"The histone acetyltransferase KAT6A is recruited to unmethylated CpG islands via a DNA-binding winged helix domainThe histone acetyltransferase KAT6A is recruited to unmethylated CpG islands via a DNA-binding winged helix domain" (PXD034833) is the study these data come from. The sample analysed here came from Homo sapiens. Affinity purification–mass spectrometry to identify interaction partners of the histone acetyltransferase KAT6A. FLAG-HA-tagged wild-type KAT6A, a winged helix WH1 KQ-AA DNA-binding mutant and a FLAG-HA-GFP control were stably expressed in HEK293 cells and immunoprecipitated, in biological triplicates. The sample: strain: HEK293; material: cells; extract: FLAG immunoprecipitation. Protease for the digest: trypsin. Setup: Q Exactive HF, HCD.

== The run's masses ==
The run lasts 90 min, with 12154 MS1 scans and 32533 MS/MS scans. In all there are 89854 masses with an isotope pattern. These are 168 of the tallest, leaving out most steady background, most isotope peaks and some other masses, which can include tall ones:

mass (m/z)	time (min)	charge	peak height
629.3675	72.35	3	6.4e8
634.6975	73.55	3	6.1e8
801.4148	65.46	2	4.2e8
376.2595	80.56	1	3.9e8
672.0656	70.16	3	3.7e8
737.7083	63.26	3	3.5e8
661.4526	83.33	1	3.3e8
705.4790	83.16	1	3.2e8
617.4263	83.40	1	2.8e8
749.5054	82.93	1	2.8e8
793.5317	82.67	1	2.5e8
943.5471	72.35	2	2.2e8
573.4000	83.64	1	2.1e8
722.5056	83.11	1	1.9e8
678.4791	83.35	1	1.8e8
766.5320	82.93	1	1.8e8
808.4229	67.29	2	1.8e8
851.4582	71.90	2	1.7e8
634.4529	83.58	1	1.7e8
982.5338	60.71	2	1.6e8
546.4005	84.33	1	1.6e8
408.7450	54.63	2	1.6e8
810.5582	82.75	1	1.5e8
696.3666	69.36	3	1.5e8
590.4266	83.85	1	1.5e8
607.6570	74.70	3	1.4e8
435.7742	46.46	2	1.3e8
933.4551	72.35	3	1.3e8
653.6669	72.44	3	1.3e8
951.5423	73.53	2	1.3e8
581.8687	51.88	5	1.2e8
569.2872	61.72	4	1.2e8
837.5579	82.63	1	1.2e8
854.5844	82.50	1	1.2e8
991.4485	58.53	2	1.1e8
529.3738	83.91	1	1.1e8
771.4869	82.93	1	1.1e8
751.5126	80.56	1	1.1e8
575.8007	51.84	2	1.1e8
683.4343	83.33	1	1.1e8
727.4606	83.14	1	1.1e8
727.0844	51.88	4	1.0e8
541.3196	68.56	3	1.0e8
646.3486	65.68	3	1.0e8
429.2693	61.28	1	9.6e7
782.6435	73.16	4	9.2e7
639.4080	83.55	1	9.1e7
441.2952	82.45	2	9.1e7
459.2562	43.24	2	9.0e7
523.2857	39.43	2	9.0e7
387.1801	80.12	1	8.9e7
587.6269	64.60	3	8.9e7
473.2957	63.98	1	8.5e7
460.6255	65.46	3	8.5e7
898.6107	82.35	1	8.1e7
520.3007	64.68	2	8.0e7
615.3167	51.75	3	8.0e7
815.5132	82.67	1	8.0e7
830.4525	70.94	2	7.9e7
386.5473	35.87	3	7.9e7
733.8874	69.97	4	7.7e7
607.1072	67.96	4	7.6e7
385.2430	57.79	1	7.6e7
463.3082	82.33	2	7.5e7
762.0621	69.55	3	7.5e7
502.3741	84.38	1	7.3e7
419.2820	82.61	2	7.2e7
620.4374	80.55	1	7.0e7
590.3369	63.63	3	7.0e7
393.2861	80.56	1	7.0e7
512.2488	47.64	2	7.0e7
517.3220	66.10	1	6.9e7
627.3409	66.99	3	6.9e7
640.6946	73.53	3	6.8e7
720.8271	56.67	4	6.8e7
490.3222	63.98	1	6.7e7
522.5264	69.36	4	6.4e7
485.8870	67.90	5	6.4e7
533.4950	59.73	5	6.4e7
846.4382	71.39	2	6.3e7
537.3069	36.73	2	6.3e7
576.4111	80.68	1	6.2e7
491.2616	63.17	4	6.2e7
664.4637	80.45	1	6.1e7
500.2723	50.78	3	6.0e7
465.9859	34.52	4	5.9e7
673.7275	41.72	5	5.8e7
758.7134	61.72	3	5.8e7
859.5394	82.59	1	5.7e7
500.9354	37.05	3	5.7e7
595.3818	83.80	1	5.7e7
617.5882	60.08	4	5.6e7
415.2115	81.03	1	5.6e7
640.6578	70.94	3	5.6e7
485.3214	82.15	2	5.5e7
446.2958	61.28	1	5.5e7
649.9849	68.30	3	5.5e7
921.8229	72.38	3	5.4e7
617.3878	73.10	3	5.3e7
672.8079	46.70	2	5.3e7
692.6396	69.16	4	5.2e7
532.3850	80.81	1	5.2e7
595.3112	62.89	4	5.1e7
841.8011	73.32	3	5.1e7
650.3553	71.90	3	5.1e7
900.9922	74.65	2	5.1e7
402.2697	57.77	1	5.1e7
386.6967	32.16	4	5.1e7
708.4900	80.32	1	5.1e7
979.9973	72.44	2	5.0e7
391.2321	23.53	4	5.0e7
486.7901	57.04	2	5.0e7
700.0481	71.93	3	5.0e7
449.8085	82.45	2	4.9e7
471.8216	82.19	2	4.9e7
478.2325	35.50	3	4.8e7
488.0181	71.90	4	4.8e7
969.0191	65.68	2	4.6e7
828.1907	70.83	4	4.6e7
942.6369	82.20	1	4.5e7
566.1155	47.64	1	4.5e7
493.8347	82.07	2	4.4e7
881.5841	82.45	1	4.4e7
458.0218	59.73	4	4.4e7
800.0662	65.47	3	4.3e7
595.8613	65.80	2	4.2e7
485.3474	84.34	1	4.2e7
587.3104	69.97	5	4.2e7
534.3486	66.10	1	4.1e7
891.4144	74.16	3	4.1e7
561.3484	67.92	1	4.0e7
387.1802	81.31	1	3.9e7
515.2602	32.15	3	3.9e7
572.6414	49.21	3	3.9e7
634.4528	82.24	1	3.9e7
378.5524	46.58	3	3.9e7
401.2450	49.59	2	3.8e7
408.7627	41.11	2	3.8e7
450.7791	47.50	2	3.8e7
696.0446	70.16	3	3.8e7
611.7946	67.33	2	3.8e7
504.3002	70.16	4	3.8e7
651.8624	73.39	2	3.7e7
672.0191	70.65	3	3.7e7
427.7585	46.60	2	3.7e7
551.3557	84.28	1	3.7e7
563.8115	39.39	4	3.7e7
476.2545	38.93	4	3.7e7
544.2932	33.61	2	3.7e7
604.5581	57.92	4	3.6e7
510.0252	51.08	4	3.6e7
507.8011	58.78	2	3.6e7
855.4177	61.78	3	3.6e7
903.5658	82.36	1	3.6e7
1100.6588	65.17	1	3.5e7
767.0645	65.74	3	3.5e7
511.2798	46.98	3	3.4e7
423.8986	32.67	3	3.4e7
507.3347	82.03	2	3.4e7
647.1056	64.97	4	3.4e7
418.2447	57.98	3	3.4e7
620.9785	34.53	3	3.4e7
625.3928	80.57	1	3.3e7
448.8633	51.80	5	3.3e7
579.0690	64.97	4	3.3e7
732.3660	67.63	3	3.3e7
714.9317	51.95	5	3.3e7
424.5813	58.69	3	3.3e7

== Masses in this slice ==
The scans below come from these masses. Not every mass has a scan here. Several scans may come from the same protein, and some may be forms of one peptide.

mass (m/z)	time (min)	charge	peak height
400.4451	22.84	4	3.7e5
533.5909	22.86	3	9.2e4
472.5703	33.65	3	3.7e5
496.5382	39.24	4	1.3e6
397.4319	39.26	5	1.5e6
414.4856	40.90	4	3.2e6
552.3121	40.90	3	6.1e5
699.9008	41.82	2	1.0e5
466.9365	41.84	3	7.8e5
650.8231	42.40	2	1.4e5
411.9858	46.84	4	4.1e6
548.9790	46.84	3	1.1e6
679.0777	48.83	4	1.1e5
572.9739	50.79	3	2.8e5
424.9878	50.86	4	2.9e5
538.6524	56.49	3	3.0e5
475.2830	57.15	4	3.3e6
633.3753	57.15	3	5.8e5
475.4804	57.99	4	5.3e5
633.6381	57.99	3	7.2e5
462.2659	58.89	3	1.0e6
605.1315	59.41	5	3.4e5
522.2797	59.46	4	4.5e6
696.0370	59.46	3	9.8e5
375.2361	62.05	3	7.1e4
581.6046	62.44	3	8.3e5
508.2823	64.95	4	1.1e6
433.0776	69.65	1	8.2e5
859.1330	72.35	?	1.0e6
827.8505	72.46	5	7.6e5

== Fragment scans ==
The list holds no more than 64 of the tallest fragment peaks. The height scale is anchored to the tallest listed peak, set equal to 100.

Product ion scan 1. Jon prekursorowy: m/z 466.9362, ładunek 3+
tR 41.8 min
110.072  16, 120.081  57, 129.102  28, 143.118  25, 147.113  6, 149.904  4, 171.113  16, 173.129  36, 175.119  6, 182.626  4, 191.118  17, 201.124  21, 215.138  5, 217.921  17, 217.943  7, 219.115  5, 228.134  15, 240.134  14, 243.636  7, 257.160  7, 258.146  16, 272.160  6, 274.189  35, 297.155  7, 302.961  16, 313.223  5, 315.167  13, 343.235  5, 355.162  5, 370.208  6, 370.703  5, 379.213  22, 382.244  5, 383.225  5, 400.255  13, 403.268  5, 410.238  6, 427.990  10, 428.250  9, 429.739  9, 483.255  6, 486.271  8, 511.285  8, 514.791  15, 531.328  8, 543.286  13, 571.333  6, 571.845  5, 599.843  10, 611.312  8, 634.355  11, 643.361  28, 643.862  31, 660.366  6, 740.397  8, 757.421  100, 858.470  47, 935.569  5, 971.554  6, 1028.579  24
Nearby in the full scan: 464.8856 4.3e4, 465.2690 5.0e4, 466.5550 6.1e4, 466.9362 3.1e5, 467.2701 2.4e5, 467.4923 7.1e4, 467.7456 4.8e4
Match: ISGLGLTPEQKQK
Match probability: 0.99
Could also be: n/a
Protein: Apoptosis-inducing factor 1, mitochondrial (AIFM1, O95831)
Fragment annotation: {"y1-H2O+": 129.102, "int(GL-CO)": 143.118, "y1+": 147.113, "int(GL)": 171.113, "a2+": 173.129, "b2+": 201.124, "int(LT)": 215.138, "int(GLG)": 228.134, "b3-H2O+": 240.134, "y2-H2O+": 257.160, "b3+": 258.146, "int(GLT)": 272.160, "int(SGLG)": 315.167, "int(PEQ)": 355.162, "y6-H2O++": 370.208, "y6-NH3++": 370.703, "y6++": 379.213, "a5+": 400.255, "y3+": 403.268, "b5-H2O+": 410.238, "b5+": 428.250, "y7++": 429.739, "int(PEQK)": 483.255, "y9++": 514.791, "y4+": 531.328, "y10++": 571.333, "y11++": 599.843, "int(PEQKQ)": 611.312, "y12-H2O++": 634.355, "y12++": 643.361, "y12++ isotope": 643.862, "y5+": 660.366, "y6-NH3+": 740.397, "y6+": 757.421, "y7+": 858.470, "y8+": 971.554, "y9+": 1028.579}

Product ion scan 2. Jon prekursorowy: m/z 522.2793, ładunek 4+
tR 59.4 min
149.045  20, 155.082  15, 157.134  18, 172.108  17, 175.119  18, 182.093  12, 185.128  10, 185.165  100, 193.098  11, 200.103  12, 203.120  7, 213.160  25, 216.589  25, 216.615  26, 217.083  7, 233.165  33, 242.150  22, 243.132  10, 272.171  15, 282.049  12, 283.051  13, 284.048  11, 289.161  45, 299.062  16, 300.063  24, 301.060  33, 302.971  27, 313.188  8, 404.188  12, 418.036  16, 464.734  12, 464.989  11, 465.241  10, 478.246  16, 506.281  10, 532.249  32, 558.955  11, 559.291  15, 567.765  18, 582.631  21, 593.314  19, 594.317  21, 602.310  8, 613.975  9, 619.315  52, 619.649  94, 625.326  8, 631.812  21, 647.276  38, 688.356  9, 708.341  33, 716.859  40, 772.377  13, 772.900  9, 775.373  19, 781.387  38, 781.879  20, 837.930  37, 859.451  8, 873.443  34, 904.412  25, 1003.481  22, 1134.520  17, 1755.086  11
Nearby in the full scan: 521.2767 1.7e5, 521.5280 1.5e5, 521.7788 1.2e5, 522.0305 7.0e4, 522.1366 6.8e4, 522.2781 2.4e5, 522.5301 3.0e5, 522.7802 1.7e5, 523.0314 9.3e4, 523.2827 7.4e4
Match: VLQALEGLKMVEKDQDGGR
Match probability: 0.99
Could also be: n/a
Protein: Small ribosomal subunit protein eS19 (RPS19, P39019)
Fragment annotation: {"int(AL-CO)": 157.134, "int(QA-CO)": 172.108, "y1+": 175.119, "int(AL)": 185.128, "a2+": 185.165, "int(QA)": 200.103, "b2+": 213.160, "int(LQ)": 242.150, "y3+": 289.161, "int(LQA)": 313.188, "y4+": 404.188, "y13+++": 478.246, "y5+": 532.249, "y15+++": 558.955, "y15+++ isotope": 559.291, "y10++": 567.765, "y16+++": 582.631, "y17+++": 625.326, "y11++": 631.812, "y6+": 647.276, "y12++": 688.356, "y13++": 716.859, "y14-H2O++": 772.377, "y7+": 775.373, "y14++": 781.387, "y15++": 837.930, "y16++": 873.443, "y8+": 904.412, "y9+": 1003.481, "y10+": 1134.520}

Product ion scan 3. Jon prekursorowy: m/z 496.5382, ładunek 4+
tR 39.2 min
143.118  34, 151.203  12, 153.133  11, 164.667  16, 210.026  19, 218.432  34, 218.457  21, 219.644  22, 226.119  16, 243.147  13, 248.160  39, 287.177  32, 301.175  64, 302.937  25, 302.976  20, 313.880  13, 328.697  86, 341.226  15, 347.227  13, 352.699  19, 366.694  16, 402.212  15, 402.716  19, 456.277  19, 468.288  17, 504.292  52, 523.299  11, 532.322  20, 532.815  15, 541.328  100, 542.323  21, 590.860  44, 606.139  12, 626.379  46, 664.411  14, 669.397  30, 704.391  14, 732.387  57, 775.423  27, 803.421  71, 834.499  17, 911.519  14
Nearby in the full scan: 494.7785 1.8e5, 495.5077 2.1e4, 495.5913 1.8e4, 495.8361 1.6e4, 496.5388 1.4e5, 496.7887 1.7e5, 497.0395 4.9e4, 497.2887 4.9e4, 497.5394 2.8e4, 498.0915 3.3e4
Match: ALRYPMAVGLNKGHKVTK
Match probability: 0.99
Could also be: n/a
Protein: Large ribosomal subunit protein eL36 (RPL36, Q9Y3U8)
Fragment annotation: {"int(NK)": 243.147, "y2+": 248.160, "b5++": 301.175, "b3+": 341.226, "y3+": 347.227, "b6++": 366.694, "b7++": 402.212, "y8++": 456.277, "b4+": 504.292, "y10-H2O++": 532.322, "y10-NH3++": 532.815, "y10++": 541.328, "y11++": 590.860, "y12++": 626.379, "y6+": 669.397, "a6+": 704.391, "b6+": 732.387, "a7+": 775.423, "b7+": 803.421}

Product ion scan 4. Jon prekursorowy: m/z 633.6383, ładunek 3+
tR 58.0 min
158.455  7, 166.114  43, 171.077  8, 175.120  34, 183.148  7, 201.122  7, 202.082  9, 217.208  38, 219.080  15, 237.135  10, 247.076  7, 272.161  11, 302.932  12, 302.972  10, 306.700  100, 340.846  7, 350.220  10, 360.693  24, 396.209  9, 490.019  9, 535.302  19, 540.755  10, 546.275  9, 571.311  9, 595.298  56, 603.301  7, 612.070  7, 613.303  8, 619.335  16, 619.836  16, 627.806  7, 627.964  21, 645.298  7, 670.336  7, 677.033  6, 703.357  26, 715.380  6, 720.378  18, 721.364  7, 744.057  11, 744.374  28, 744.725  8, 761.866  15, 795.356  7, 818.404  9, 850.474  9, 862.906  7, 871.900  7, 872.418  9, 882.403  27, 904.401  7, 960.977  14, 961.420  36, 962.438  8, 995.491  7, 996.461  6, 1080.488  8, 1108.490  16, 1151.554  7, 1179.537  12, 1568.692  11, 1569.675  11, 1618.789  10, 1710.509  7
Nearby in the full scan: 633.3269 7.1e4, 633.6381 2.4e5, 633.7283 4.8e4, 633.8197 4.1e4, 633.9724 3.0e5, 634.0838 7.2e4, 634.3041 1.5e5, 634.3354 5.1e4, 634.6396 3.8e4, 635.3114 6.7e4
Match: DMIREVC[Carbamidomethyl]GFAPYERR
Match probability: 0.99
Could also be: n/a
Protein: Large ribosomal subunit protein eL36 (RPL36, Q9Y3U8)
Fragment annotation: {"y2++": 166.114, "y1+": 175.120, "a2+": 219.080, "b2+": 247.076, "y5++": 360.693, "y6++": 396.209, "y14+++": 595.298, "y10++": 627.806, "parent-NH3+++": 627.964, "b5+": 645.298, "y5-NH3+": 703.357, "y5+": 720.378, "b6+": 744.374, "y12-NH3++": 761.866, "y13-NH3++": 818.404, "b14++": 862.906, "b7+": 904.401, "b8+": 961.420, "y8+": 995.491, "b9+": 1108.490, "b10+": 1179.537, "b13+": 1568.692}

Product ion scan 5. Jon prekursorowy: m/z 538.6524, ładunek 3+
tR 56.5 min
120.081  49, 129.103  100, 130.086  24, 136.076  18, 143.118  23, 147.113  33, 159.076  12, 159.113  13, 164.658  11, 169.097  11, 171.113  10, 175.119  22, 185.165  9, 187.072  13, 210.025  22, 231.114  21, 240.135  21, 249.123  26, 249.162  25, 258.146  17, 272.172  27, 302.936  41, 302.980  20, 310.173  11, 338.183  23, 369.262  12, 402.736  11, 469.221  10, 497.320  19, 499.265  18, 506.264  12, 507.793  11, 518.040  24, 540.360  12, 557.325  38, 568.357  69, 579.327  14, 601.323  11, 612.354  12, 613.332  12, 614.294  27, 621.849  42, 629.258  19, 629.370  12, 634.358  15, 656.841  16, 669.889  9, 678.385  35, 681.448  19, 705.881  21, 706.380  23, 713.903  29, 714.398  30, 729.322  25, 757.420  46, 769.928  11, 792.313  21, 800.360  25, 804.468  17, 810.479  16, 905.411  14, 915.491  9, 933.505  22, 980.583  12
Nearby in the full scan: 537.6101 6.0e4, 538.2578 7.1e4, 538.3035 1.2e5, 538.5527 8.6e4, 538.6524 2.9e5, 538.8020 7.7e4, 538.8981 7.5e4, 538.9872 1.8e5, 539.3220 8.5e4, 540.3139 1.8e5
Match: RVLQALEGLKMVEK
Match probability: 0.99
Could also be: n/a
Protein: Small ribosomal subunit protein eS19 (RPS19, P39019)
Fragment annotation: {"y1-H2O+": 129.103, "y1-NH3+": 130.086, "y1+": 147.113, "b4++": 249.162, "y2-H2O+": 258.146, "b3+": 369.262, "y7++": 402.736, "b4+": 497.320, "y4+": 506.264, "a5+": 540.360, "b5+": 568.357, "y5+": 634.358, "b12++": 669.889, "b6+": 681.448, "y7+": 804.468, "b7+": 810.479, "y8-H2O+": 915.491, "y8+": 933.505, "b9+": 980.583}

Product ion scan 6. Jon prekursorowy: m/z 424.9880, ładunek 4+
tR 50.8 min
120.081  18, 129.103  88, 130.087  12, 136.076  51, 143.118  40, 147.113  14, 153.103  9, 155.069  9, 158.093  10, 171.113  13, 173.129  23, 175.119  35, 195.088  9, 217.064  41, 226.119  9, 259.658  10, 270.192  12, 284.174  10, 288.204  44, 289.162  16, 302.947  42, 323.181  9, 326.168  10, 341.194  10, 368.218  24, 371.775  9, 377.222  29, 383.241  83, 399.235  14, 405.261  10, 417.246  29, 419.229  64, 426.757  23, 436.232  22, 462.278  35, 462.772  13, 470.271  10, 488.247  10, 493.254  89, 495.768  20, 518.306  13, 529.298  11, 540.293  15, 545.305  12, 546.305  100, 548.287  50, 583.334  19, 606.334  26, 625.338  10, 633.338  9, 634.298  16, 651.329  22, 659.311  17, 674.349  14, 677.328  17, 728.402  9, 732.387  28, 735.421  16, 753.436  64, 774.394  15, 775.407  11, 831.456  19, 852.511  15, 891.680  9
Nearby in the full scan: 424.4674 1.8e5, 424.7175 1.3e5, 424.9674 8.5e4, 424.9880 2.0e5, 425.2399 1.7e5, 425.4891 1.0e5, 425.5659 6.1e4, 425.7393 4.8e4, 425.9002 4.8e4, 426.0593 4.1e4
Match: [Acetyl]-ALRYPMAVGLNKGHK
Match probability: 0.99
Could also be: n/a
Protein: Large ribosomal subunit protein eL36 (RPL36, Q9Y3U8)
Fragment annotation: {"y1-H2O+": 129.103, "y1-NH3+": 130.087, "immonium Y": 136.076, "y1+": 147.113, "y2+": 284.174, "y3-H2O+": 323.181, "y3+": 341.194, "y7++": 377.222, "b3+": 383.241, "y8++": 426.757, "y9++": 462.278, "a4+": 518.306, "b4+": 546.305, "y5+": 583.334, "b5-H2O+": 625.338, "y7+": 753.436, "b6+": 774.394, "y8+": 852.511}

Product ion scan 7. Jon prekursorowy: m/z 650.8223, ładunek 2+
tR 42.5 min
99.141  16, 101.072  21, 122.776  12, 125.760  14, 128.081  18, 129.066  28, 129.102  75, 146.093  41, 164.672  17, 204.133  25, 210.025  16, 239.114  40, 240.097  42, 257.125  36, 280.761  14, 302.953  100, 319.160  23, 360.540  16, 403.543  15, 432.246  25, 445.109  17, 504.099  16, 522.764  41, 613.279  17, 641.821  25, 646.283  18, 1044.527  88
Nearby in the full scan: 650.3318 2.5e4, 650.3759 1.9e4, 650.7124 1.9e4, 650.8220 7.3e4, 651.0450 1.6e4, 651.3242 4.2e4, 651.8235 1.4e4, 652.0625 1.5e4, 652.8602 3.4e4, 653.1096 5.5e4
Match: QQDFHEVNKR
Match probability: 0.60
Could also be: n/a
Protein: Sciellin (SCEL, O95171), if the peptide is right
Fragment annotation: {"a1+": 101.072, "b2-H2O+": 239.114, "b2-NH3+": 240.097, "b2+": 257.125, "y8++": 522.764, "parent-H2O++": 641.821, "y8+": 1044.527}

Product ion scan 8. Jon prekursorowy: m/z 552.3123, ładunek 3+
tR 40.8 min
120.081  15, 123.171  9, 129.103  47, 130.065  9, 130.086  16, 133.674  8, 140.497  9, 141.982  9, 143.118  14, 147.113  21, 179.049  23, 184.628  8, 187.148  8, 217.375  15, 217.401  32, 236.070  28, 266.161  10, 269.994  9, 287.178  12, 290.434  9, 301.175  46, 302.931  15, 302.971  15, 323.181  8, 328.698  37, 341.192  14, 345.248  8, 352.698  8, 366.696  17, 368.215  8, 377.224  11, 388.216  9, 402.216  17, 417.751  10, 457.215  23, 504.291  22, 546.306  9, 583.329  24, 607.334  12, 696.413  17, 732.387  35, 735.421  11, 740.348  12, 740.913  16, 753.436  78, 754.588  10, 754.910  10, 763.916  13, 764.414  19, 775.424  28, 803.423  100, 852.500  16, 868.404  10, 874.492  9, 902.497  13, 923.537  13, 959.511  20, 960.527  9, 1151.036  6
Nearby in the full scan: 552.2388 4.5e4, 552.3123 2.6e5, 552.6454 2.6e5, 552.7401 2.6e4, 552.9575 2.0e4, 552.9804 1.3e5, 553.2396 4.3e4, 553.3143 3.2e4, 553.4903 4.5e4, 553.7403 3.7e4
Compared with scan 6, the neutral mass is about 42.01 Da lighter. Shared peaks include that scan's y1+, y3+, y5+, y7+, y7++ and y8+. Shifted by that mass: that scan's b4+ to 504.291, b6+ to 732.387.
Match: ALRYPMAVGLNKGHK
Match probability: 0.99
Could also be: n/a
Protein: Large ribosomal subunit protein eL36 (RPL36, Q9Y3U8)
Fragment annotation: {"y1-H2O+": 129.103, "y1-NH3+": 130.086, "y1+": 147.113, "y2-H2O+": 266.161, "b5++": 301.175, "y3-H2O+": 323.181, "y3+": 341.192, "b6++": 366.696, "y7++": 377.224, "b7++": 402.216, "b4+": 504.291, "parent-H2O+++": 546.306, "y5+": 583.329, "y6+": 696.413, "b6+": 732.387, "y7+": 753.436, "b14++": 754.910, "a7+": 775.424, "b7+": 803.423, "y8+": 852.500, "a8+": 874.492, "b8+": 902.497, "y9+": 923.537, "b9+": 959.511}

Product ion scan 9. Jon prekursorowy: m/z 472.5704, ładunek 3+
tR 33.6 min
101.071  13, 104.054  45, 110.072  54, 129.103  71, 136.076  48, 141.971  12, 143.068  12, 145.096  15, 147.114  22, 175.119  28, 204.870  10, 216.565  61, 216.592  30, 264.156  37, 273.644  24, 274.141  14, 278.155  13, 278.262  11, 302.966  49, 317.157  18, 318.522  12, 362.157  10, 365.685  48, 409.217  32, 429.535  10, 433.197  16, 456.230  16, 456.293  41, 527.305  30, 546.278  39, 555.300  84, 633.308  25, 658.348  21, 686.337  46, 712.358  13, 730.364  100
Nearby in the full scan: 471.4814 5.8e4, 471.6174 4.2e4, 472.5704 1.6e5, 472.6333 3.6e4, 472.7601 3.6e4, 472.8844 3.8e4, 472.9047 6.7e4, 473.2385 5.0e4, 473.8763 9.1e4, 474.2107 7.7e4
Match: QRNGVMPSHFSR
Match probability: 0.99
Could also be: n/a
Protein: Small ribosomal subunit protein eS19 (RPS19, P39019)
Fragment annotation: {"a1+": 101.071, "immonium M": 104.054, "immonium H": 110.072, "y1+": 175.119, "y4++": 273.644, "b5++": 278.155, "y5++": 317.157, "y6++": 365.685, "y3+": 409.217, "b4+": 456.230, "a5+": 527.305, "y4+": 546.278, "b5+": 555.300, "y5+": 633.308, "a6+": 658.348, "b6+": 686.337, "y6-H2O+": 712.358, "y6+": 730.364}

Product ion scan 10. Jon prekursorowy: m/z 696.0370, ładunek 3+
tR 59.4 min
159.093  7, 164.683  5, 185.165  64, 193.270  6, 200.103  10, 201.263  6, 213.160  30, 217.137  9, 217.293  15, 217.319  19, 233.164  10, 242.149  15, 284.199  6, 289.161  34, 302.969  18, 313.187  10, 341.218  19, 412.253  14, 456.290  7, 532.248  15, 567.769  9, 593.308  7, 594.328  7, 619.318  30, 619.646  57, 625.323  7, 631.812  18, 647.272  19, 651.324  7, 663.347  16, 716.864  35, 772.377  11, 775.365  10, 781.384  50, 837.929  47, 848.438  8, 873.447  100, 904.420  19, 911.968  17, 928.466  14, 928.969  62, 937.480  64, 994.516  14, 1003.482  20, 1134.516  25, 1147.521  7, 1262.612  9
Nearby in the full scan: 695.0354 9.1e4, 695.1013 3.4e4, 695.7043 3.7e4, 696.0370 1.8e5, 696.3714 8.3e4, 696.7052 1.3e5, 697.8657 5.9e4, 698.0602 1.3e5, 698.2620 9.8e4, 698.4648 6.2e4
The same neutral mass as scan 2, at another charge and at about the same time. The peaks in common include that scan's y10+, y10++, y11++, y13++, y14++, y15++, y16++ and y17+++.
Match: VLQALEGLKMVEKDQDGGR
Match probability: 0.99
Could also be: n/a
Protein: Small ribosomal subunit protein eS19 (RPS19, P39019)
Fragment annotation: {"a2+": 185.165, "int(QA)": 200.103, "b2+": 213.160, "int(LQ)": 242.149, "y3+": 289.161, "int(LQA)": 313.187, "b3+": 341.218, "b4+": 412.253, "y5+": 532.248, "y10++": 567.769, "y17+++": 625.323, "y11++": 631.812, "y6+": 647.272, "y13++": 716.864, "y14-H2O++": 772.377, "y7+": 775.365, "y14++": 781.384, "y15++": 837.929, "y16++": 873.447, "y8+": 904.420, "y17-H2O++": 928.466, "y17-NH3++": 928.969, "y17++": 937.480, "y9+": 1003.482, "y10+": 1134.516, "y11+": 1262.612}

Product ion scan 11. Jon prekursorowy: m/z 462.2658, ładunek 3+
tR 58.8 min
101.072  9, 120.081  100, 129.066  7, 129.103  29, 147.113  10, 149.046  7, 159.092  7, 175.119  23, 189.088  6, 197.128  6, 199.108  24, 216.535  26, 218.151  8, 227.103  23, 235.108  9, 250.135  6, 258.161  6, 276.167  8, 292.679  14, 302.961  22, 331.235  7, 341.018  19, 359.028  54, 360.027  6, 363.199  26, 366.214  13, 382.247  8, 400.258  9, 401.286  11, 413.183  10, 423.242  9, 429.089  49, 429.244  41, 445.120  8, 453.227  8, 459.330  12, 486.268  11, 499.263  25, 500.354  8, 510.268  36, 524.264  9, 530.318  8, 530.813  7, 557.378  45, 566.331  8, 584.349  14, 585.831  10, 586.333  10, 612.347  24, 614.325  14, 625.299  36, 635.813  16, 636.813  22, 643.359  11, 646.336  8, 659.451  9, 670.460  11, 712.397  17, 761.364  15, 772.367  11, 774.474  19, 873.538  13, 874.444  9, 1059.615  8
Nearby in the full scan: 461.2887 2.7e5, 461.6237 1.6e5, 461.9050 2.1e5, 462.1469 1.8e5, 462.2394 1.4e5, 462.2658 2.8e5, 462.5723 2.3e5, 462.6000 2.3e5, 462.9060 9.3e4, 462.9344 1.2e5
Match: VPEWVDTVKLAK
Match probability: 0.90
Could also be: n/a
Protein: Small ribosomal subunit protein eS19 (RPS19, P39019)
Fragment annotation: {"y1-H2O+": 129.103, "y1+": 147.113, "immonium W": 159.092, "b2+": 197.128, "y2+": 218.151, "y3+": 331.235, "y11+++": 429.244, "y4+": 459.330, "y9++": 530.318, "y10-H2O++": 585.831, "y10-H2O++ isotope": 586.333, "y11++": 643.359, "y6+": 659.451, "y7+": 774.474, "y8+": 873.538, "y9+": 1059.615}
Apparently also in the isolation window: INRDLFDFSTR (3+), giving y1+ 175.119, y2+ 276.167, y3+ 363.199, b4+ 499.263, y4+ 510.268, b5+ 612.347, y5+ 625.299, y6+ 772.367, b7+ 874.444

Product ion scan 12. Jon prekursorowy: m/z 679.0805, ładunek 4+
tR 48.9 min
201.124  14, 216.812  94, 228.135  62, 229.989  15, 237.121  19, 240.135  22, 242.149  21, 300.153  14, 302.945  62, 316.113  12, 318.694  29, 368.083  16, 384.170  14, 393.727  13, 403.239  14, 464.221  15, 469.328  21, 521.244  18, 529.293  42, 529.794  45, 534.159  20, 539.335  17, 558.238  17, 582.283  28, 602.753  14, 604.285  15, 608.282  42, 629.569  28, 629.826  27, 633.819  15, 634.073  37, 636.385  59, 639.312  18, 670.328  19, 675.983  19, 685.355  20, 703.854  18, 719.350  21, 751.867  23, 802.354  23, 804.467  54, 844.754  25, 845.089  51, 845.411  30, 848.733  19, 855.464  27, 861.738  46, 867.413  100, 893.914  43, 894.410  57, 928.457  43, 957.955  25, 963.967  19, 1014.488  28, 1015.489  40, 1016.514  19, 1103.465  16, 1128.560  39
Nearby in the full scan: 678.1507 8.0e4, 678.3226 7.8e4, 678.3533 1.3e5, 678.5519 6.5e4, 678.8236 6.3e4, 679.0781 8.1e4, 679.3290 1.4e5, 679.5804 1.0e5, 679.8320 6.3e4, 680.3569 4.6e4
Match: IGEEEIQKPEEKVTWDGHSGSMAR
Match probability: 0.90
Could also be: n/a
Protein: Splicing factor 3A subunit 1 (SF3A1, Q15459)
Fragment annotation: {"b3+": 300.153, "int(GEE)": 316.113, "y4+": 464.221, "y5+": 521.244, "b5+": 558.238, "y11++": 602.753, "y21++++": 604.285, "y6+": 608.282, "y19+++": 719.350, "y8+": 802.354, "y23+++": 867.413, "y16++": 893.914, "y16++ isotope": 894.410, "y17++": 957.955, "y10+": 1103.465}

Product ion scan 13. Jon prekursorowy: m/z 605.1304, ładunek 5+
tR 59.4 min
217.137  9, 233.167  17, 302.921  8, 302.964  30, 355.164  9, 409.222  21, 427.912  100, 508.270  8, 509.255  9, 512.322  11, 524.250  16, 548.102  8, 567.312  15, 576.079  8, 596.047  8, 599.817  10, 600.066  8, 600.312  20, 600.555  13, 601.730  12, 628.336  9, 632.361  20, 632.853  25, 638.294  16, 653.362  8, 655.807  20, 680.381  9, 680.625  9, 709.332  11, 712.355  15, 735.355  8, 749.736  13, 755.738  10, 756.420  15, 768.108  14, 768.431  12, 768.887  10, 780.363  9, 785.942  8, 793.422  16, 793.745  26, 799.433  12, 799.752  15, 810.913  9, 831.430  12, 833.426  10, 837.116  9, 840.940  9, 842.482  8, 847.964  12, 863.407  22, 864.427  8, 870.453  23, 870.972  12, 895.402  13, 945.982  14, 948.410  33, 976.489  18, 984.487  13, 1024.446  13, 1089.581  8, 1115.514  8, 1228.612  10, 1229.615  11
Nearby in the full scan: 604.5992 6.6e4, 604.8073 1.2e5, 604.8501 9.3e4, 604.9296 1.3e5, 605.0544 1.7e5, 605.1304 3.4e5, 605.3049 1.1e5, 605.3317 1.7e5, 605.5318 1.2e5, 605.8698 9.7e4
Match: none found

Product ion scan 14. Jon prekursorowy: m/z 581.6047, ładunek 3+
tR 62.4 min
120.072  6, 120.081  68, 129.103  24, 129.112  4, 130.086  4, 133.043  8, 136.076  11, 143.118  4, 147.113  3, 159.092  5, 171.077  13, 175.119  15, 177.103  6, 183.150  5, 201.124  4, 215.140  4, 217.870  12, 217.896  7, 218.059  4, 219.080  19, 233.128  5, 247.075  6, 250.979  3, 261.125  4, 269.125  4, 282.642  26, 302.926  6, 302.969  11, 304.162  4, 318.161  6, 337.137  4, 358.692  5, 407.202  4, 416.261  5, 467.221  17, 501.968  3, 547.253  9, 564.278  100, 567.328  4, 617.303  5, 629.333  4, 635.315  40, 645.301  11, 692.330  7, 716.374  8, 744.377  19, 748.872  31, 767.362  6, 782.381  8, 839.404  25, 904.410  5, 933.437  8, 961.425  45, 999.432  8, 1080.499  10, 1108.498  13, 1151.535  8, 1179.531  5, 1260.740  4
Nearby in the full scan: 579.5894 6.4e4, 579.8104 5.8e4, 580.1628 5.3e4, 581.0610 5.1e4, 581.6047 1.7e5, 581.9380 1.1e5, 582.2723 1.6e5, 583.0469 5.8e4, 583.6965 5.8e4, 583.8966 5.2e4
Against scan 4, this peptide measures about 156.10 Da lighter. The peaks in common include that scan's b2+, b5+, b6+, b7+, b8+, b9+, b10+ and y1+. Moved by the same mass, divided by the ion's charge: scan 4's y5+ to 564.278 (y4+ here), y5++ to 282.642 (y4++ here), y6++ to 318.161 (y5++ here), y8+ to 839.404 (y7+ here).
Match: DMIREVC[Carbamidomethyl]GFAPYER
Match probability: 0.99
Could also be: n/a
Protein: Large ribosomal subunit protein eL36 (RPL36, Q9Y3U8)
Fragment annotation: {"immonium F": 120.081, "immonium C(cam)": 133.043, "immonium Y": 136.076, "y1+": 175.119, "int(C[Carbamidomethyl]G)": 218.059, "a2+": 219.080, "int(PY-CO)": 233.128, "b2+": 247.075, "int(PY)": 261.125, "y4++": 282.642, "y2+": 304.162, "y5++": 318.161, "y3+": 467.221, "y4-NH3+": 547.253, "y4+": 564.278, "y5-H2O+": 617.303, "y5+": 635.315, "b5+": 645.301, "y11++": 692.330, "a6+": 716.374, "b6+": 744.377, "y12++": 748.872, "y6+": 782.381, "y7+": 839.404, "b7+": 904.410, "b8+": 961.425, "y8+": 999.432, "y9-H2O+": 1080.499, "b9+": 1108.498, "a10+": 1151.535, "b10+": 1179.531}

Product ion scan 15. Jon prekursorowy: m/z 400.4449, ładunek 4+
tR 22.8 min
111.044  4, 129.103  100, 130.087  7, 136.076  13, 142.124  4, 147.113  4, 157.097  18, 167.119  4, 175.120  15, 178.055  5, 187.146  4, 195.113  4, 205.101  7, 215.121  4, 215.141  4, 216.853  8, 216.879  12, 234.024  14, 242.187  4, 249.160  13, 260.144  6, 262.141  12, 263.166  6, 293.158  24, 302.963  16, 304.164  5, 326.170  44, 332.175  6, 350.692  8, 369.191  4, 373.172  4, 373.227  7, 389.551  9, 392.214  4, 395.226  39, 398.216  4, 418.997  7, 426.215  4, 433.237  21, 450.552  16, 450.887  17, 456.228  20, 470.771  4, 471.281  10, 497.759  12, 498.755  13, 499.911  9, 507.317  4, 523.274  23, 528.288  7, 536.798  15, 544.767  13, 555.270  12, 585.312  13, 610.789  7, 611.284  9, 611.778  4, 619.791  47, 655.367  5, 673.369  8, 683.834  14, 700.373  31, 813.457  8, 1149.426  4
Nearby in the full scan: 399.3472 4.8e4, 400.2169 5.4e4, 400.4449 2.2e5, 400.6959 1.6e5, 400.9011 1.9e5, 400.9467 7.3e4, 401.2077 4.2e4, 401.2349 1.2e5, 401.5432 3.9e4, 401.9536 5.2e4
Match: TMKEDEKRYNER
Match probability: 0.99
Could also be: n/a
Protein: Apoptosis-inducing factor 1, mitochondrial (AIFM1, O95831)
Fragment annotation: {"immonium Y": 136.076, "y1+": 175.120, "a2+": 205.101, "y2+": 304.164, "y7+++": 332.175, "y5++": 369.191, "int(KED)": 373.172, "y6++": 433.237, "y10+++": 456.228, "y7++": 497.759, "y11+++": 499.911, "y8++": 555.270, "y9-H2O++": 610.789, "y9-NH3++": 611.284, "y9++": 619.791, "y10++": 683.834}

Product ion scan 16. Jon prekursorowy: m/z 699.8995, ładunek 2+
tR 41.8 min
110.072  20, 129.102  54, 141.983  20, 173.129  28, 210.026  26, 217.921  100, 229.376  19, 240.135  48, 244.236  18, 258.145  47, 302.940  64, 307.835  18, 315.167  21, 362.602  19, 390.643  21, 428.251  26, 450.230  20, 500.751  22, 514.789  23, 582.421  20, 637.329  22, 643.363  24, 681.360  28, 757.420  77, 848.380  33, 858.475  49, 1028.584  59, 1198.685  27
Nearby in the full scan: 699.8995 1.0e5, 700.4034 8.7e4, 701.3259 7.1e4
The same neutral mass as scan 1, at another charge and at about the same time. Recurring here: that scan's b3+, b5+, y6+, y7+, y9+, y9++ and y12++.
Match: ISGLGLTPEQKQK
Match probability: 0.99
Could also be: n/a
Protein: Apoptosis-inducing factor 1, mitochondrial (AIFM1, O95831)
Fragment annotation: {"y1-H2O+": 129.102, "a2+": 173.129, "b3-H2O+": 240.135, "b3+": 258.145, "int(SGLG)": 315.167, "b5+": 428.251, "y9++": 514.789, "y12++": 643.363, "y6+": 757.420, "y7+": 858.475, "y9+": 1028.584, "y11+": 1198.685}

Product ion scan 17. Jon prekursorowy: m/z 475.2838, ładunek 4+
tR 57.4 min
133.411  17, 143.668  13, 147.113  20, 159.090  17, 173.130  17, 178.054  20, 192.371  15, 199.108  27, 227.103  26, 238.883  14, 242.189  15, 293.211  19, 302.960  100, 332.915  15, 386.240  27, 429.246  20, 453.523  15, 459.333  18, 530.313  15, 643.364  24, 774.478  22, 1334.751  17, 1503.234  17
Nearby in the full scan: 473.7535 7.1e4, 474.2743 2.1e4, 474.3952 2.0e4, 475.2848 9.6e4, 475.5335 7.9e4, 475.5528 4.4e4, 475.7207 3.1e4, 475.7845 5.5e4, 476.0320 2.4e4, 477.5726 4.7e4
Against scan 11, this peptide measures about 513.33 Da heavier. Recurring here: that scan's y1+, y4+, y7+, y9++, y11++ and y11+++.
Match: SGKLKVPEWVDTVKLAK
Match probability: 0.90
Could also be: n/a
Protein: Small ribosomal subunit protein eS19 (RPS19, P39019)
Fragment annotation: {"y1+": 147.113, "immonium W": 159.090, "b4+": 386.240, "y11+++": 429.246, "y4+": 459.333, "y9++": 530.313, "y11++": 643.364, "y7+": 774.478}

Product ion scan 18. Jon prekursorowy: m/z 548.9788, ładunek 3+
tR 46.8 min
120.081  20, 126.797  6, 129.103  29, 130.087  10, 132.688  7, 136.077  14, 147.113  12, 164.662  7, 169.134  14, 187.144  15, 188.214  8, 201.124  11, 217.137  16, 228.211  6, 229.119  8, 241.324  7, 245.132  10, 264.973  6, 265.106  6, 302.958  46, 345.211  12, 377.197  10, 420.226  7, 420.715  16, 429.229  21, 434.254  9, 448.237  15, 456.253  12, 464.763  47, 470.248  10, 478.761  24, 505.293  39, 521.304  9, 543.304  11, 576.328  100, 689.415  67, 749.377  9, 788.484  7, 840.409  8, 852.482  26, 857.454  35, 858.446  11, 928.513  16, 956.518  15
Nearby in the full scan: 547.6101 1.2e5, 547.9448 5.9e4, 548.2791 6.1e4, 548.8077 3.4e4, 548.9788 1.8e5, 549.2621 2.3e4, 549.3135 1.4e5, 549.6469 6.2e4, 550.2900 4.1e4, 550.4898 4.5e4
Match: KREELSNVLAAMRK
Match probability: 0.90
Could also be: n/a
Protein: Large ribosomal subunit protein eL36 (RPL36, Q9Y3U8)
Fragment annotation: {"y1-H2O+": 129.103, "y1-NH3+": 130.087, "y1+": 147.113, "int(LS)": 201.124, "y6++": 345.211, "b7-H2O++": 420.226, "b7-NH3++": 420.715, "b7++": 429.229, "y3+": 434.254, "b8-NH3++": 470.248, "b8++": 478.761, "y4+": 505.293, "parent-NH3+++": 543.304, "y5+": 576.328, "y6+": 689.415, "y7+": 788.484, "b7+": 857.454, "b8+": 956.518}

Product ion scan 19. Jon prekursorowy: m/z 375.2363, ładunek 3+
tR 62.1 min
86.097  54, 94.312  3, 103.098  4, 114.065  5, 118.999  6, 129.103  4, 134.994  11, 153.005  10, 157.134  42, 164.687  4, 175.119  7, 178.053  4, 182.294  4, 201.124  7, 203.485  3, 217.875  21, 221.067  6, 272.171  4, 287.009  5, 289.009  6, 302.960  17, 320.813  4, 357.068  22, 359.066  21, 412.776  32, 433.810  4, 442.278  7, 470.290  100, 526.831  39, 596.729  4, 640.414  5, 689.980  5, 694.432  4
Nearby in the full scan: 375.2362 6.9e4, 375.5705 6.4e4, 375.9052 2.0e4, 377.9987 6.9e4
Match: ALDLLRGLPR
Match probability: 0.99
Could also be: n/a
Protein: Large ribosomal subunit protein uL15m (MRPL15, Q9P015)
Fragment annotation: {"immonium L/I": 86.097, "a2+": 157.134, "y1+": 175.119, "y2+": 272.171, "y7++": 412.776, "y4+": 442.278, "y8++": 470.290, "y9++": 526.831, "y6-NH3+": 694.432}

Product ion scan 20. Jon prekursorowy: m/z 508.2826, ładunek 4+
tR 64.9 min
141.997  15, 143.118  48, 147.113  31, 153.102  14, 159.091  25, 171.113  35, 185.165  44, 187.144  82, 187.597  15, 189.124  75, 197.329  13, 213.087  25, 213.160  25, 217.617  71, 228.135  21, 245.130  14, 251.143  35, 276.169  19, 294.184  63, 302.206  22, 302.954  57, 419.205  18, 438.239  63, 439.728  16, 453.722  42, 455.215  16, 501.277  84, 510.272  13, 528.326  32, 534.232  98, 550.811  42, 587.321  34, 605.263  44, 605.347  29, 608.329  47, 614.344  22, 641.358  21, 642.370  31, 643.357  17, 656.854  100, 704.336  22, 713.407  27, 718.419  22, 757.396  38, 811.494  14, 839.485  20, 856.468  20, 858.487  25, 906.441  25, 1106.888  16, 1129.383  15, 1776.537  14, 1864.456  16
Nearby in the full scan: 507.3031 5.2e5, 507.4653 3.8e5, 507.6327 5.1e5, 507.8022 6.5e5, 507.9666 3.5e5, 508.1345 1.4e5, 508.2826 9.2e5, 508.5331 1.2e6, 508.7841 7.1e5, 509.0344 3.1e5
Match: KIEFSLPDLEGRTHIFK
Match probability: 0.90
Could also be: n/a
Protein: 26S proteasome regulatory subunit 7 (PSMC2, P35998)
Fragment annotation: {"y1+": 147.113, "b4-NH3++": 251.143, "y2-H2O+": 276.169, "y2+": 294.184, "y11+++": 438.239, "int(PDLE)": 455.215, "b4-NH3+": 501.277, "y9++": 550.811, "b5-H2O+": 587.321, "y10++": 608.329, "y11++": 656.854, "y12++": 713.407, "b6+": 718.419, "y7+": 858.487}

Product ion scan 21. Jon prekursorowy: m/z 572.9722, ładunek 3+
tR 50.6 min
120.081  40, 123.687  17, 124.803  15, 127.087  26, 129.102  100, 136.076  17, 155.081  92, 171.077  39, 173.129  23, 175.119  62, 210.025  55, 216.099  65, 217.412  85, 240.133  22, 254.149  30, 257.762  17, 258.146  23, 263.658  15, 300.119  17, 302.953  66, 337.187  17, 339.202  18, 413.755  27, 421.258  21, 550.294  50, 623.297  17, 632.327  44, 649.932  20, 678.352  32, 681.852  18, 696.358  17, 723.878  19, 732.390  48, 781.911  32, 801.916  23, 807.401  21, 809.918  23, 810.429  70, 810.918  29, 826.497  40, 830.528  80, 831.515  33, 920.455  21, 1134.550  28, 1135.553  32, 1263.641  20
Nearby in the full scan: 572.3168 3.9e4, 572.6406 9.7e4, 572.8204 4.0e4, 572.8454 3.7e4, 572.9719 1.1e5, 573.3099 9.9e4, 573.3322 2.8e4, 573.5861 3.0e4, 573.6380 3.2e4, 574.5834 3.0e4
Match: PGVTVKDVNQ[Deamidated]QEFVR
Match probability: 0.75
Could also be: PGVTVKDVNQQ[Deamidated]EFVR - 0.05
The fragments leave the site open.
Protein: Small ribosomal subunit protein eS19 (RPS19, P39019)
Fragment annotation for the first candidate: {"immonium F": 120.081, "a2+": 127.087, "b2+": 155.081, "y1+": 175.119, "int(GVT-H2O)": 240.133, "b3+": 254.149, "int(GVT)": 258.146, "b4-H2O+": 337.187, "y3+": 421.258, "y4+": 550.294, "y10++": 632.327, "y5+": 678.352, "y11++": 681.852, "y12-NH3++": 723.878, "y12++": 732.390, "y13++": 781.911, "y14-NH3++": 801.916, "y6+": 807.401, "y14++": 810.429, "y9+": 1135.553, "y10+": 1263.641}

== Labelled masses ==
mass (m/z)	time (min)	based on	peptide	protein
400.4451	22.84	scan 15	TMKEDEKRYNER	AIFM1
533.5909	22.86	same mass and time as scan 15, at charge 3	TMKEDEKRYNER	AIFM1
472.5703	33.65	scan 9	QRNGVMPSHFSR	RPS19
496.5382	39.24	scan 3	ALRYPMAVGLNKGHKVTK	RPL36
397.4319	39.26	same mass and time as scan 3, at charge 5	ALRYPMAVGLNKGHKVTK	RPL36
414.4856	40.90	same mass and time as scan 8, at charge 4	ALRYPMAVGLNKGHK	RPL36
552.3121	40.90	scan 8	ALRYPMAVGLNKGHK	RPL36
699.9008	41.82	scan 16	ISGLGLTPEQKQK	AIFM1
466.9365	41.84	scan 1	ISGLGLTPEQKQK	AIFM1
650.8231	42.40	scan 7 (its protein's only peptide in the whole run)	QQDFHEVNKR (uncertain)	SCEL, if the peptide is right (rests on one peptide)
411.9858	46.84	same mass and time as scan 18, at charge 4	KREELSNVLAAMRK	RPL36
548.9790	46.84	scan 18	KREELSNVLAAMRK	RPL36
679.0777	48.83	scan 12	IGEEEIQKPEEKVTWDGHSGSMAR	SF3A1
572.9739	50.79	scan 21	PGVTVKDVNQ[Deamidated]QEFVR (site uncertain)	RPS19
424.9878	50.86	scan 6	[Acetyl]-ALRYPMAVGLNKGHK	RPL36
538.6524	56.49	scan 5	RVLQALEGLKMVEK	RPS19
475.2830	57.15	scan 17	SGKLKVPEWVDTVKLAK	RPS19
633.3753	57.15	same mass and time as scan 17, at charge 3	SGKLKVPEWVDTVKLAK	RPS19
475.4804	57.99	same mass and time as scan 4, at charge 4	DMIREVC[Carbamidomethyl]GFAPYERR	RPL36
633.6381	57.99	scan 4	DMIREVC[Carbamidomethyl]GFAPYERR	RPL36
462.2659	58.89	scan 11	VPEWVDTVKLAK	RPS19
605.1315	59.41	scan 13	unlabelled	-
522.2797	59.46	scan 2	VLQALEGLKMVEKDQDGGR	RPS19
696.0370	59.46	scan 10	VLQALEGLKMVEKDQDGGR	RPS19
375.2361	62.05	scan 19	ALDLLRGLPR	MRPL15
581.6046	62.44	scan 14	DMIREVC[Carbamidomethyl]GFAPYER	RPL36
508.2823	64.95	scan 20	KIEFSLPDLEGRTHIFK	PSMC2
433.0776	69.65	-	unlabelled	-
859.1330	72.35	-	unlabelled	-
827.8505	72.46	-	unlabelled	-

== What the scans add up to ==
- Scans 1, 15 and 16: 2 peptides of Apoptosis-inducing factor 1, mitochondrial (AIFM1, O95831). These scans cover residues 87-111 of its 613 residues.
- Scans 2, 5, 9, 10, 11, 17 and 21: 6 peptides of Small ribosomal subunit protein eS19 (RPS19, P39019). These scans cover residues 2-16, 25-41, 83-94 and 102-121 of its 145 residues.
- Scans 3, 4, 6, 8, 14 and 18: 5 peptides of Large ribosomal subunit protein eL36 (RPL36, Q9Y3U8). These scans cover residues 2-19, 42-56 and 86-99 of its 105 residues.